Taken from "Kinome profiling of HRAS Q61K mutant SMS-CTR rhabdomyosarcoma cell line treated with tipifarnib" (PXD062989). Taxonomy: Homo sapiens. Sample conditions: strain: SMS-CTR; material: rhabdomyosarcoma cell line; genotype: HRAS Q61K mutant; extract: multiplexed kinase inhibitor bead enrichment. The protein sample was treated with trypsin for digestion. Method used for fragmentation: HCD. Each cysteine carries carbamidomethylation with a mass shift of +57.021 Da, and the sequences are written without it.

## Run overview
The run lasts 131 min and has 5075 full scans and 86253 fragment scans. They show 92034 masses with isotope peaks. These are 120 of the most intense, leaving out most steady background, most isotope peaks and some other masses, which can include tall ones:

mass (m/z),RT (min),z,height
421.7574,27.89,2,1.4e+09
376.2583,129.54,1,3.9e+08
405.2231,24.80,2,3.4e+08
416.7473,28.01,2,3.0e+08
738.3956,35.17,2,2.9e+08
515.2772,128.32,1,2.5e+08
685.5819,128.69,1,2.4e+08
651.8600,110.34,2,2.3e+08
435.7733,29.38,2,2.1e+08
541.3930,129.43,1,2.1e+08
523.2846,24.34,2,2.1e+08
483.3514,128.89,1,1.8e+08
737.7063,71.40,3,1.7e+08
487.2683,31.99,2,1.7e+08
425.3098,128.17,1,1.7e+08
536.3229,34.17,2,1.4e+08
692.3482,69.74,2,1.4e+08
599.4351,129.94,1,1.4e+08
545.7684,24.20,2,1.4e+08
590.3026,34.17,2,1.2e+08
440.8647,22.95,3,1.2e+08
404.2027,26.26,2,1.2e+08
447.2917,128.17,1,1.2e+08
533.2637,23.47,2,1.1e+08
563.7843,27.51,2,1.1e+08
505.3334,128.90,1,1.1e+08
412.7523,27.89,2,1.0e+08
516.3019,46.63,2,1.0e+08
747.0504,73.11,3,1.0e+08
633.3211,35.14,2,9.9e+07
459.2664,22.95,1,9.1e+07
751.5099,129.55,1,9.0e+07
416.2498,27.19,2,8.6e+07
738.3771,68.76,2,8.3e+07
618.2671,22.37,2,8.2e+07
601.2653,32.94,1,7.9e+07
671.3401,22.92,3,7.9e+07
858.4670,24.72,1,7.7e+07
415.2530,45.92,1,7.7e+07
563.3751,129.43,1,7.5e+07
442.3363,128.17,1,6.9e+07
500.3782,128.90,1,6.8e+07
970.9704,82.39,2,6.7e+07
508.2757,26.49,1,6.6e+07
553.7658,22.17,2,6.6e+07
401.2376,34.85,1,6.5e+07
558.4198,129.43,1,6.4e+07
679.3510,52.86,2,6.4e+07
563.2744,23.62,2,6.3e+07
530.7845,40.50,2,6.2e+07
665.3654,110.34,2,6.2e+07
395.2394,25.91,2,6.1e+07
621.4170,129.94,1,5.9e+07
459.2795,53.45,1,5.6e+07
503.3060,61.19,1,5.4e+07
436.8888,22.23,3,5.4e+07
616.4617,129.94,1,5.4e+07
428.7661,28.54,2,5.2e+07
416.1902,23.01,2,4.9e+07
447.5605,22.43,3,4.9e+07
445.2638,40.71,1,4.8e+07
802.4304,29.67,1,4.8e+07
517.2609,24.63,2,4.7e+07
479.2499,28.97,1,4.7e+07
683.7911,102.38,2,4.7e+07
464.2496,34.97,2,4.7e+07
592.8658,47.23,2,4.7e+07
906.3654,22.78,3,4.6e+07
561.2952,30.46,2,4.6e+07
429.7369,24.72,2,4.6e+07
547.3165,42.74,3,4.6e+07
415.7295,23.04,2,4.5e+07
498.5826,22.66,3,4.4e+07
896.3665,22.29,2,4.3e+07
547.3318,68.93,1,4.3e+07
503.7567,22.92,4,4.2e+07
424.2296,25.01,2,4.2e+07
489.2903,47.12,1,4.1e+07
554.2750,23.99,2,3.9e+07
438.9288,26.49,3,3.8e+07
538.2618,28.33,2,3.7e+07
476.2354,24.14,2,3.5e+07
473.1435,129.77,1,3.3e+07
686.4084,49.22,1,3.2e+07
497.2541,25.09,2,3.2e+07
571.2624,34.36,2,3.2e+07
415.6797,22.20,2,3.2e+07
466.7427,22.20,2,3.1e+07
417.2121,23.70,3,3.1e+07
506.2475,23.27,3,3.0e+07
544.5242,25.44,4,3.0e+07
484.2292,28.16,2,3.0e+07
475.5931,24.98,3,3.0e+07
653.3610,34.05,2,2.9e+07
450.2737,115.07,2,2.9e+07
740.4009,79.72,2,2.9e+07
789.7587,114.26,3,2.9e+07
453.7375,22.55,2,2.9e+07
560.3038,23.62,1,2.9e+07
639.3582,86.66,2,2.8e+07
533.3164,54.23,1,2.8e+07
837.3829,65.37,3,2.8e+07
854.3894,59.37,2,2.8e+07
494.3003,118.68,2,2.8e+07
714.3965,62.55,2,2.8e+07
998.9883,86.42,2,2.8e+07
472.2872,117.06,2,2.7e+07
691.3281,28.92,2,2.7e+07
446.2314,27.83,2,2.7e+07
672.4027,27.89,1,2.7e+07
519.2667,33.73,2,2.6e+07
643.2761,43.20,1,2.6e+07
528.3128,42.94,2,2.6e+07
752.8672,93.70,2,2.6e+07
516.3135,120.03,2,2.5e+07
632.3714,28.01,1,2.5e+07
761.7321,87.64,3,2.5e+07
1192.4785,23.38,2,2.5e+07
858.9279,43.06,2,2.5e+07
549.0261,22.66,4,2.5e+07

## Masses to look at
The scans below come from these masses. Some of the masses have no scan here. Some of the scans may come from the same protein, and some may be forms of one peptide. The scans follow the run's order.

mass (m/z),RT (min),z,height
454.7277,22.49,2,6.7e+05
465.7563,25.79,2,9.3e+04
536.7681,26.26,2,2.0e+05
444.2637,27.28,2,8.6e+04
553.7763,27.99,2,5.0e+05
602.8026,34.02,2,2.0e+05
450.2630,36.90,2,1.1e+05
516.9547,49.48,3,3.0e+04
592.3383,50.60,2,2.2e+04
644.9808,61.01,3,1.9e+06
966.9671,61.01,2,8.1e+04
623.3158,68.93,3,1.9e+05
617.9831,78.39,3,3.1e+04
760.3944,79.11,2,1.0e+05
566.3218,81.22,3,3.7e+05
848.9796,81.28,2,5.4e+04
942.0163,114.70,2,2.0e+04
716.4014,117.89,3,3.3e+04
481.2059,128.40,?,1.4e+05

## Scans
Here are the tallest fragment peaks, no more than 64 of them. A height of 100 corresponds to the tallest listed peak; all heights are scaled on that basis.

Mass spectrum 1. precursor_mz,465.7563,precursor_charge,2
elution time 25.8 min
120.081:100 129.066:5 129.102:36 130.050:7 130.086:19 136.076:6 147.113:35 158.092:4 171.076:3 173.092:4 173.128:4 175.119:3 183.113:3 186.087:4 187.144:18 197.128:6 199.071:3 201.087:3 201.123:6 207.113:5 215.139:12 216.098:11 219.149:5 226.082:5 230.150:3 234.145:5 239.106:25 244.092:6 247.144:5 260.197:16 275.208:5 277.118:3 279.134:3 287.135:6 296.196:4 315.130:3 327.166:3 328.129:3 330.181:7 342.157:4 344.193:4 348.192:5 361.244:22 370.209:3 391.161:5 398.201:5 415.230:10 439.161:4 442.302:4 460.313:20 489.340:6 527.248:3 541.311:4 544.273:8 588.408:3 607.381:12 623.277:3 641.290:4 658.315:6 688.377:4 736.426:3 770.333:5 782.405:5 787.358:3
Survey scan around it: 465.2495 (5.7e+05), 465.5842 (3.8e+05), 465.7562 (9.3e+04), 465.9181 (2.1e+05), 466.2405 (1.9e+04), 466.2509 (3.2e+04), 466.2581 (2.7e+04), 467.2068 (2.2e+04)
Putative peptide: ELFGHLSK 0.95
Interpreted peaks: Imm-F = 120.081, y1-H2O = 129.102, y1-NH3 = 130.086, y1 = 147.113, a2 = 215.139, y2 = 234.145, int FGH = 342.157, y5 = 541.311, y6 = 688.377

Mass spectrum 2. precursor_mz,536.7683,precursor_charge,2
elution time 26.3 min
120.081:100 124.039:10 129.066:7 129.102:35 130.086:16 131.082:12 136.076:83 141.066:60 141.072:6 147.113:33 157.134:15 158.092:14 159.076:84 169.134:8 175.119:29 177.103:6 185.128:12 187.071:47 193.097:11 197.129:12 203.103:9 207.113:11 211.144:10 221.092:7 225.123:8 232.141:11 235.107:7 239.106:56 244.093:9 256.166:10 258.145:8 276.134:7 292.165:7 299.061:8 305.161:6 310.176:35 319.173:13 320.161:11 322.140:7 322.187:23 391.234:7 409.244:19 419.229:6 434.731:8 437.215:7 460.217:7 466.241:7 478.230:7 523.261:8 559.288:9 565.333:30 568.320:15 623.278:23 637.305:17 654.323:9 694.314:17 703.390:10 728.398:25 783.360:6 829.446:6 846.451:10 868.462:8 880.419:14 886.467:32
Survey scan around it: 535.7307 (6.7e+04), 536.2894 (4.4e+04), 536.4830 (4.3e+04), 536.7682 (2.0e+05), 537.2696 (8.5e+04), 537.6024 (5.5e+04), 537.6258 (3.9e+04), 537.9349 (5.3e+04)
Putative peptide: GEGTYGVVYK 0.99
Interpreted peaks: y1-H2O = 129.102, y1-NH3 = 130.086, Imm-Y = 136.076, y1 = 147.113, a2 = 159.076, b2 = 187.071, b3 = 244.093, int GVV = 256.166, y2-H2O = 292.165, y2 = 310.176, int YGV = 320.161, int GTY = 322.140, y3-H2O = 391.234, y3 = 409.244, int YGVV = 419.229, y8-H2O(2+) = 434.731, y5 = 565.333, y6 = 728.398, y7 = 829.446, y8-H2O = 868.462, y8 = 886.467

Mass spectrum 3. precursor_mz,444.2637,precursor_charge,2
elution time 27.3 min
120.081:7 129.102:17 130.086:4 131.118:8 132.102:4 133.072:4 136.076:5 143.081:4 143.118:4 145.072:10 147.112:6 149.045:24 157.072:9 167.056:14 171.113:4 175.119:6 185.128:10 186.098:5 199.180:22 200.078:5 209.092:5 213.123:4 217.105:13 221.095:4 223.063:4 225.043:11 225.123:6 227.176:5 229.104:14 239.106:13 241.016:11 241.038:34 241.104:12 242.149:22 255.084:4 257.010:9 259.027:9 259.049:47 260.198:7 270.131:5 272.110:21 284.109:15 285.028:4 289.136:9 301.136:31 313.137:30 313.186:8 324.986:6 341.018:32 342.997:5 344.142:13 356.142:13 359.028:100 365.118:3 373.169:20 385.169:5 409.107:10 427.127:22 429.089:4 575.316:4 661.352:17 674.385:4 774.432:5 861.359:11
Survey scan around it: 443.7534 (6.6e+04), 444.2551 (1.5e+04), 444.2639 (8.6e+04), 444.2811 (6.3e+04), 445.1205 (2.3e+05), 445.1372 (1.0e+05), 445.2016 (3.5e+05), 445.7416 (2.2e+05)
Putative peptide: LLGSAGELK 0.60
Interpreted peaks: y1-H2O = 129.102, y1-NH3 = 130.086, y1 = 147.112, a2 = 199.180, b2 = 227.176, y2 = 260.198, y7 = 661.352, y8 = 774.432

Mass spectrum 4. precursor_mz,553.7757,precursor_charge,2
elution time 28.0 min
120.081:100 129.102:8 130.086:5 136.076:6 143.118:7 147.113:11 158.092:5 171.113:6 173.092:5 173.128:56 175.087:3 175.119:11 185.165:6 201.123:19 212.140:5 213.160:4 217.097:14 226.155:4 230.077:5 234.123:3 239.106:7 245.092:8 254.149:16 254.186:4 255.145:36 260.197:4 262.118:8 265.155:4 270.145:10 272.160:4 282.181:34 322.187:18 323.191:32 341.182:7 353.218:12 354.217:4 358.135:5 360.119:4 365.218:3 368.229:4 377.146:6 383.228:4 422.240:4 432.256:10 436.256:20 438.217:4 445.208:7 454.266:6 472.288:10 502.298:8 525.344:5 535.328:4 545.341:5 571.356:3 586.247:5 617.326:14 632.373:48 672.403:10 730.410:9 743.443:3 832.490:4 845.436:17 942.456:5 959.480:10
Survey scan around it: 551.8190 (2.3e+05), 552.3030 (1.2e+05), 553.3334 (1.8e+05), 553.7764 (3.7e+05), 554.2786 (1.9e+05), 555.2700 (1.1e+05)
Putative peptide: FNDLDNQIK 0.99
Interpreted peaks: Imm-F = 120.081, y1-H2O = 129.102, y1-NH3 = 130.086, y1 = 147.113, a2 = 234.123, b2-NH3 = 245.092, y2 = 260.197, b2 = 262.118, int DNQ = 358.135, b3-NH3 = 360.119, b3 = 377.146, y4 = 502.298, y5 = 617.326, y6 = 730.410, y7 = 845.436, y8-NH3 = 942.456, y8 = 959.480

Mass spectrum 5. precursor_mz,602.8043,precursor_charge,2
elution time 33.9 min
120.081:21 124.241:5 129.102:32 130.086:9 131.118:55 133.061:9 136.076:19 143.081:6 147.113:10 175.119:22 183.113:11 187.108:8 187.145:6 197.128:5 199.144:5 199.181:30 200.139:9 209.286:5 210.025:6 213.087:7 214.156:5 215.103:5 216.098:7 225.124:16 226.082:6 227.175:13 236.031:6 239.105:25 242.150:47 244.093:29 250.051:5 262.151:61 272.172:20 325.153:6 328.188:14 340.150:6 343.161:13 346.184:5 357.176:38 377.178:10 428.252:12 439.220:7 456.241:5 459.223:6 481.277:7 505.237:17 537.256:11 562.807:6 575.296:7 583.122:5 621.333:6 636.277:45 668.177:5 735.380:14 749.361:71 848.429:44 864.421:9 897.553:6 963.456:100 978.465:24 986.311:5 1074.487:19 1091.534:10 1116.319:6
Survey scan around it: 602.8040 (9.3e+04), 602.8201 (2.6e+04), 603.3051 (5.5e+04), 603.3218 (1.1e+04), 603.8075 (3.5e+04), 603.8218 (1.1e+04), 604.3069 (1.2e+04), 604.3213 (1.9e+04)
Putative peptide: LQDVLMQDSR 0.99
Interpreted peaks: y1 = 175.119, int DV-CO = 187.108, a2 = 214.156, int DV = 215.103, int QD-CO = 216.098, b2-NH3 = 225.124, b2 = 242.150, int QD = 244.093, y2 = 262.151, int DVL = 328.188, b3-NH3 = 340.150, int QDV = 343.161, b3 = 357.176, y3 = 377.178, a4 = 428.252, b4-NH3 = 439.220, b4 = 456.241, int DVLM = 459.223, y4 = 505.237, y9-H2O(2+) = 537.256, y5 = 636.277, y6 = 749.361, y7 = 848.429, y8 = 963.456, y9-NH3 = 1074.487

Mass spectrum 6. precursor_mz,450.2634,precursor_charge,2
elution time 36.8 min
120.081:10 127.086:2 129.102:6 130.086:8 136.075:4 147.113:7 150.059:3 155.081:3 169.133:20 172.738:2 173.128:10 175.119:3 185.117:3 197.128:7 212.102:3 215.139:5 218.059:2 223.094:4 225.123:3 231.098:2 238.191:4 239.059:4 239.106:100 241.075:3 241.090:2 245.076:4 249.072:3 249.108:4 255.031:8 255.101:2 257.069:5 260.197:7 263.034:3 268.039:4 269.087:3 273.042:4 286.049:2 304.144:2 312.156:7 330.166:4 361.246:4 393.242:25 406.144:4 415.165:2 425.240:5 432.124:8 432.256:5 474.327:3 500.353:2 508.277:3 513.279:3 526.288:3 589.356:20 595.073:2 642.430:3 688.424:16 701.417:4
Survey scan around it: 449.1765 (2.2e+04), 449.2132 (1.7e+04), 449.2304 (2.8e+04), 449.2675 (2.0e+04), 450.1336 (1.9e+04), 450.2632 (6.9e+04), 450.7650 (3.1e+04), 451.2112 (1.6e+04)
Putative peptide: GGPVDLTLK 0.99
Interpreted peaks: y1-H2O = 129.102, y1-NH3 = 130.086, y1 = 147.113, b3 = 212.102, y2 = 260.197, int PVD = 312.156, int DLT = 330.166, y3 = 361.246, y7(2+) = 393.242, int PVDL = 425.240, y4 = 474.327, int PVDLT = 526.288, y5 = 589.356, y6 = 688.424

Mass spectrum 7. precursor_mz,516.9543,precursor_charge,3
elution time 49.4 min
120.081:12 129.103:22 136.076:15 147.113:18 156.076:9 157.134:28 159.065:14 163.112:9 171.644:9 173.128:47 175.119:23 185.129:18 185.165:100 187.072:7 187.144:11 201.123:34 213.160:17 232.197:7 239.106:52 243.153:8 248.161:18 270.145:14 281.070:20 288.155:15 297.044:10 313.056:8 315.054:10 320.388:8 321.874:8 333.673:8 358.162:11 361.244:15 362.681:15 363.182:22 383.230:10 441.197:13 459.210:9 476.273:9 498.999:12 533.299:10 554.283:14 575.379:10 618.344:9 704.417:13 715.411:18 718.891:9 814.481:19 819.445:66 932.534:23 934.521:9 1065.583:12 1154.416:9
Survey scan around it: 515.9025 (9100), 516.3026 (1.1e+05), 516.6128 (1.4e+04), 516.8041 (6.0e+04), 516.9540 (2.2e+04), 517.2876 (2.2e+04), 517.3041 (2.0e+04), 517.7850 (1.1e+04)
Putative peptide: LAEGLGGHVEQLVAR 0.99
Interpreted peaks: a2 = 157.134, y1 = 175.119, b2 = 185.129, y8(2+) = 476.273, y10(2+) = 533.299, y12(2+) = 618.344, y6 = 715.411, y7 = 814.481, y8-NH3 = 934.521, y10 = 1065.583

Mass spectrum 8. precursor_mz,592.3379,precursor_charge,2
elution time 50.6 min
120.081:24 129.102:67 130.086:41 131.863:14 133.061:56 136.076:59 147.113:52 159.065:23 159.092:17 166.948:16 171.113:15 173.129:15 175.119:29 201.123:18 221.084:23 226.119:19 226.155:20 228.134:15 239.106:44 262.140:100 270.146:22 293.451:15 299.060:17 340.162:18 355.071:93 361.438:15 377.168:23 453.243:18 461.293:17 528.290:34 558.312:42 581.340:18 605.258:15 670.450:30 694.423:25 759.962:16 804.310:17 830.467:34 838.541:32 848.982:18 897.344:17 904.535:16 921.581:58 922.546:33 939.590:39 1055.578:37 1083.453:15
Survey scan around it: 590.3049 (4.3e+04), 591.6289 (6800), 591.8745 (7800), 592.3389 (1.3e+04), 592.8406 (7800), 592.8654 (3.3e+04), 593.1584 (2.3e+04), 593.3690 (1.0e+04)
Putative peptide: KPQNLLIDDK 0.99
Interpreted peaks: y1-H2O = 129.102, y1-NH3 = 130.086, y1 = 147.113, b2 = 226.155, y2 = 262.140, int PQN = 340.162, y3 = 377.168, int PQNL = 453.243, y9(2+) = 528.290, b5 = 581.340, b6 = 694.423, y7 = 830.467, b8-H2O = 904.535, b8 = 922.546, y9 = 1055.578

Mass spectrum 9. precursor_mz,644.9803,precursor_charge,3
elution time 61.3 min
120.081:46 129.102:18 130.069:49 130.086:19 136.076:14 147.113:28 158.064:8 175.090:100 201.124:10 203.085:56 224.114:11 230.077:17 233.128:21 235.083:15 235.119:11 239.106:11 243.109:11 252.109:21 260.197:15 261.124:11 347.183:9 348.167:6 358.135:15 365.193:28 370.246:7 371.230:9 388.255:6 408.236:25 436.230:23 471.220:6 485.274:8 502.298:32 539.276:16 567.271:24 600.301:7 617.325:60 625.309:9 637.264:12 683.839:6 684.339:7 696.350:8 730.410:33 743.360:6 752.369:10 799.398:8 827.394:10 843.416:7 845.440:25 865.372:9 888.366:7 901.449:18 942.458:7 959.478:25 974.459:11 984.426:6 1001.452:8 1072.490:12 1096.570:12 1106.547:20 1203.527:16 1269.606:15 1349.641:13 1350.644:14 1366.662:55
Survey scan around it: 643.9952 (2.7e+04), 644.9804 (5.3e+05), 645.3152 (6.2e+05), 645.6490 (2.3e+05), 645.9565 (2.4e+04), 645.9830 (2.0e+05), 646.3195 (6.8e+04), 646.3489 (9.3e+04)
Compared with scan 4, this peptide measures about 826.38 Da heavier. Shared peaks include scan 4's y1, y2, y4, y5, y6, y7 and y8. Moved by the same mass: that scan's b3 to 1203.527 (b10 here).
Putative peptide: MALNHPYFNDLDNQIK 0.99
Interpreted peaks: Imm-F = 120.081, y1-H2O = 129.102, y1-NH3 = 130.086, Imm-Y = 136.076, y1 = 147.113, a2 = 175.090, b2 = 203.085, int NH-CO = 224.114, int ND = 230.077, int PY-CO = 233.128, int HP = 235.119, int NQ = 243.109, int NH = 252.109, y2 = 260.197, int PY = 261.124, int DNQ = 358.135, int LNH = 365.193, y3-H2O = 370.246, y3-NH3 = 371.230, y3 = 388.255, int ALNH = 436.230, int LDNQ = 471.220, y4-NH3 = 485.274, y4 = 502.298, a5 = 539.276, b5 = 567.271, y5-NH3 = 600.301, y5 = 617.325, int PYFND = 637.264, y11(2+) = 683.839, y11(2+) 13C = 684.339, y6 = 730.410, y12-H2O(2+) = 743.360, y12(2+) = 752.369, a7 = 799.398, b7 = 827.394, y7 = 845.440, y15(2+) = 901.449, y8-NH3 = 942.458, y8 = 959.478, b8 = 974.459, y9 = 1106.547, b10 = 1203.527, y10 = 1269.606, y11-NH3 = 1349.641, y11-NH3 13C = 1350.644, y11 = 1366.662

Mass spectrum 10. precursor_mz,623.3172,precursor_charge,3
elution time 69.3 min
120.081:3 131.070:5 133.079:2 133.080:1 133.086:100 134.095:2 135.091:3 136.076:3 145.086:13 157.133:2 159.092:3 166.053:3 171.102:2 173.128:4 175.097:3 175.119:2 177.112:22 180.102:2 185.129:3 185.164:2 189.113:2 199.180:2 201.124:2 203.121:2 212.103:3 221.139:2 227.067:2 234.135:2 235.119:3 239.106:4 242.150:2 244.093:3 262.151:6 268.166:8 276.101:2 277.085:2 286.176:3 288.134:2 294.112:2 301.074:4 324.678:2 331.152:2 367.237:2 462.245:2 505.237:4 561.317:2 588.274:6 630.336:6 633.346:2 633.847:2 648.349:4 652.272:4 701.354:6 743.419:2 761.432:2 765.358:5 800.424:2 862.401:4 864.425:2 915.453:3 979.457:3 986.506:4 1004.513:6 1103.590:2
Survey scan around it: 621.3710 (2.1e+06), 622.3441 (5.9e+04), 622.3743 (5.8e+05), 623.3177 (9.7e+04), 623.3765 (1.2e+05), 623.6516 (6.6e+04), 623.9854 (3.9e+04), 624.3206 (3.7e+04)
Relative to scan 5, this peptide measures about 663.34 Da heavier. Recurring here: that scan's y1, y2 and y4.
Putative peptide: HPNIVSLQDVLM[Oxidation]QDSR 0.99
Interpreted peaks: y1 = 175.119, b2 = 235.119, y2 = 262.151, b6(2+) = 324.678, b3-H2O = 331.152, b4 = 462.245, y4 = 505.237, b5 = 561.317, y5-CH4SO = 588.274, b6-H2O = 630.336, b6 = 648.349, y5 = 652.272, y6-CH4SO = 701.354, b7-H2O = 743.419, b7 = 761.432, y6 = 765.358, y7-CH4SO = 800.424, y7 = 864.425, y8-CH4SO = 915.453, y8 = 979.457, b9-H2O = 986.506, b9 = 1004.513, b10 = 1103.590

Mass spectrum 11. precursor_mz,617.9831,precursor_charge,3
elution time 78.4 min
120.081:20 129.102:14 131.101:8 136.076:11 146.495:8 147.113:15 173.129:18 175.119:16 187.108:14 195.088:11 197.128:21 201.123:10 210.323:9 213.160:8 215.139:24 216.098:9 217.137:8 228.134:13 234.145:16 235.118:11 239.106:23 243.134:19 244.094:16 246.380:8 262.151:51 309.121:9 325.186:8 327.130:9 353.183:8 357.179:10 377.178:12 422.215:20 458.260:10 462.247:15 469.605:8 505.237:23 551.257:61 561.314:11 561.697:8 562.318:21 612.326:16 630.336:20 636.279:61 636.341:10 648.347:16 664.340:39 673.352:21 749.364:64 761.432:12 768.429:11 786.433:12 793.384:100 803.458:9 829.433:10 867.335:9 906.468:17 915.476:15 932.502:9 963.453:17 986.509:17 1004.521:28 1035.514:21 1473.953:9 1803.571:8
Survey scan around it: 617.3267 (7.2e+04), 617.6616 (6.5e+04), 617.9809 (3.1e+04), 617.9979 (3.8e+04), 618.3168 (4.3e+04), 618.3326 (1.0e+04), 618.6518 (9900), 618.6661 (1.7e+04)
Relative to scan 10, the neutral mass is about 16.00 Da lighter. Recurring here: that scan's b4, b5, b6, b7, b9, y1, y2 and y4. Moved by the same mass: that scan's y5 to 636.279, y6 to 749.364, y8 to 963.453.
Putative peptide: HPNIVSLQDVLMQDSR 0.99
Interpreted peaks: y1 = 175.119, b2 = 235.118, y2 = 262.151, int PNI = 325.186, int LQD = 357.179, y3 = 377.178, b4 = 462.247, y4 = 505.237, b5 = 561.314, b6-H2O = 630.336, y5 = 636.279, b6 = 648.347, y6 = 749.364, b7 = 761.432, y8 = 963.453, b9-H2O = 986.509, b9 = 1004.521

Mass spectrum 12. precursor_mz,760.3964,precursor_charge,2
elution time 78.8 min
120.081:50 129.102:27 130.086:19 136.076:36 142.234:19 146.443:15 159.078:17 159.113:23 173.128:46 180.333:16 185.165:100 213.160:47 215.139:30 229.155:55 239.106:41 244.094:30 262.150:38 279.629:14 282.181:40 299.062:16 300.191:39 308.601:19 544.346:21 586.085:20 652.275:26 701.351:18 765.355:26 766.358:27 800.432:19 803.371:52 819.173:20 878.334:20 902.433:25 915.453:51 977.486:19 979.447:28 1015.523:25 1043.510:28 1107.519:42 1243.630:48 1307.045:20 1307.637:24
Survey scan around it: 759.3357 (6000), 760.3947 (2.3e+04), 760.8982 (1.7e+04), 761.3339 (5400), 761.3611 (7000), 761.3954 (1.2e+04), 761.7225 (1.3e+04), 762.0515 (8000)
Compared with scan 10, the neutral mass is about 348.15 Da lighter. Recurring here: that scan's y2, y5, y6 and y8. Shifted by that mass: scan 10's b5 to 213.160 (b2 here), b6 to 300.191 (b3 here).
Putative peptide: IVSLQDVLM[Oxidation]QDSR 0.99
Interpreted peaks: a2 = 185.165, b2 = 213.160, y2 = 262.150, b3-H2O = 282.181, b3 = 300.191, y5 = 652.275, y6 = 765.355, y8-CH4SO = 915.453, y8 = 979.447, y9-CH4SO = 1043.510, y9 = 1107.519, y11-CH4SO = 1243.630, y11 = 1307.637

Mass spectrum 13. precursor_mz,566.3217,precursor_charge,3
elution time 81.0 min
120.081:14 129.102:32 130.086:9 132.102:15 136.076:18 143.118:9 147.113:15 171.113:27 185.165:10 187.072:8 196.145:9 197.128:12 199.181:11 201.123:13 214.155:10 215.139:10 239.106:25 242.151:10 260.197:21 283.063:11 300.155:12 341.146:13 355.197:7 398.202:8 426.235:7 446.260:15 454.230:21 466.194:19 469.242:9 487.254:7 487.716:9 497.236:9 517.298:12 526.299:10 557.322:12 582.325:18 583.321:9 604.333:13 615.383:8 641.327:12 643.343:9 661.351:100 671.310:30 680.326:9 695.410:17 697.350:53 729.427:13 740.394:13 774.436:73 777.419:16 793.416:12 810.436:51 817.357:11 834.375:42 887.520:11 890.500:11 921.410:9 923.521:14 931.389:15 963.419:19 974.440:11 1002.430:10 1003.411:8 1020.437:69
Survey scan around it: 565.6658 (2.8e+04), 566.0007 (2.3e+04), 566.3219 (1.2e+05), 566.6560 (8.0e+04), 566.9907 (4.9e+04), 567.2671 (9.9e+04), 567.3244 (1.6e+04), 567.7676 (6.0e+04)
Putative peptide: DIKPENLLLGSAGELK 0.99
Interpreted peaks: y1-H2O = 129.102, y1-NH3 = 130.086, y1 = 147.113, a2 = 201.123, y2 = 260.197, int GEL = 300.155, int PEN = 341.146, int KPE = 355.197, y4 = 446.260, int PENL = 454.230, int KPEN = 469.242, y5 = 517.298, b11-NH3(2+) = 582.325, y6 = 604.333, y7-H2O = 643.343, y7 = 661.351, b6-NH3 = 680.326, b6 = 697.350, y8 = 774.436, b7-NH3 = 793.416, b7 = 810.436, y9 = 887.520, b8 = 923.521

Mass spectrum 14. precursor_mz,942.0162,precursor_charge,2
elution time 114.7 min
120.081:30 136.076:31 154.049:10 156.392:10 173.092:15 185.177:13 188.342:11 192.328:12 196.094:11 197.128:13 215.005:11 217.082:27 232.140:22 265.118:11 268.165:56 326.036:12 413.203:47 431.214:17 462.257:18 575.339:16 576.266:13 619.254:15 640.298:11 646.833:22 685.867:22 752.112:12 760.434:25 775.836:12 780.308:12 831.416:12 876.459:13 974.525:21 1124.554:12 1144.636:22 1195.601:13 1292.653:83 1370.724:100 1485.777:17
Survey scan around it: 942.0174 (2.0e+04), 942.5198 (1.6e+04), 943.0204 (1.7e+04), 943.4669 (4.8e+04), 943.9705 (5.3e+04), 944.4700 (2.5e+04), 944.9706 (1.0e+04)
Putative peptide: ATLLNPEGLVDQVTSIGR 0.90
Interpreted peaks: b2 = 173.092, y2 = 232.140, b3-H2O = 268.165, y13(2+) = 685.867, y7 = 760.434, y9 = 974.525, y11 = 1144.636, y13 = 1370.724

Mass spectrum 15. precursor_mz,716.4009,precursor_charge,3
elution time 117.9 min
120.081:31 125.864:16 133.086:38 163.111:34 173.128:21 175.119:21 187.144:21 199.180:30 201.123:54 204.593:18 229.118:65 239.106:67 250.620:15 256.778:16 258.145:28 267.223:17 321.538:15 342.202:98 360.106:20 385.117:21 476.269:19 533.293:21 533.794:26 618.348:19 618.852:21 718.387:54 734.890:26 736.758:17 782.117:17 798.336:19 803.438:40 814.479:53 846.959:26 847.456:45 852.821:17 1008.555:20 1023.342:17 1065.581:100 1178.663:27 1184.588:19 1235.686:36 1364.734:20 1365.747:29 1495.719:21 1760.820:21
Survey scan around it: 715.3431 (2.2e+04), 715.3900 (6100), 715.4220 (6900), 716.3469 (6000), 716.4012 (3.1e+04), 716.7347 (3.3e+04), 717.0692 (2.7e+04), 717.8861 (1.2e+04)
Relative to scan 7, this peptide measures about 598.34 Da heavier. Recurring here: that scan's y1, y7, y8(2+), y10, y10(2+) and y12(2+).
Putative peptide: LDLLSGLAEGLGGHVEQLVAR 0.99
Interpreted peaks: y1 = 175.119, a2 = 201.123, b2 = 229.118, int LSG = 258.145, b3 = 342.202, y8(2+) = 476.269, y10(2+) = 533.293, y10(2+) 13C = 533.794, y12(2+) = 618.348, y12(2+) 13C = 618.852, y14(2+) = 718.387, y16(2+) = 803.438, y7 = 814.479, y17(2+) = 846.959, y17(2+) 13C = 847.456, y9 = 1008.555, y10 = 1065.581, y11 = 1178.663, y12 = 1235.686, y13 = 1364.734, y13 13C = 1365.747

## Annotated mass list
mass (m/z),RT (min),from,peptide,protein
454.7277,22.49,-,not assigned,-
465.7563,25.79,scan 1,ELFGHLSK,CHUK
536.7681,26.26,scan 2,GEGTYGVVYK,CDK1 (or a close relative)
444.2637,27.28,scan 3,LLGSAGELK (uncertain),"AURKA, if the peptide is right"
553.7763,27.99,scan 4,FNDLDNQIK,CDK1
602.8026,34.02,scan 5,LQDVLMQDSR,CDK1
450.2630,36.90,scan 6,GGPVDLTLK,CHUK
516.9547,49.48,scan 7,LAEGLGGHVEQLVAR,TNPO2
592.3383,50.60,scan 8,KPQNLLIDDK,CDK1
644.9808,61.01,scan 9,MALNHPYFNDLDNQIK,CDK1
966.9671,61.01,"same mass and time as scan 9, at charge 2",MALNHPYFNDLDNQIK,CDK1
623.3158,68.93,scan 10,HPNIVSLQDVLM[Oxidation]QDSR,CDK1
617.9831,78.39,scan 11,HPNIVSLQDVLMQDSR,CDK1
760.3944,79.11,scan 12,IVSLQDVLM[Oxidation]QDSR,CDK1
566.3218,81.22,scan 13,DIKPENLLLGSAGELK,AURKA
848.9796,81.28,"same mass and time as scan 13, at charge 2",DIKPENLLLGSAGELK,AURKA
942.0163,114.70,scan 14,ATLLNPEGLVDQVTSIGR,ALOXE3
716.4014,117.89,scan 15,LDLLSGLAEGLGGHVEQLVAR,TNPO2
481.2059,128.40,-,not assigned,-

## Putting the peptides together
- Scans 1 and 6: 2 peptides of Inhibitor of nuclear factor kappa-B kinase subunit alpha (CHUK, O15111). These scans cover residues 288-296 and 603-610 of its 745 residues.
- Scans 2, 4, 5, 8, 9, 10, 11 and 12: 7 peptides of Cyclin-dependent kinase 1 (CDK1, P06493). These scans cover residues 11-20, 60-75, 130-139 and 280-295 of its 297 residues. 1 of the peptides could also come from a close relative.
- Scans 7 and 15: 2 peptides of Transportin-2 (TNPO2, O14787). These scans cover residues 642-662 of its 897 residues.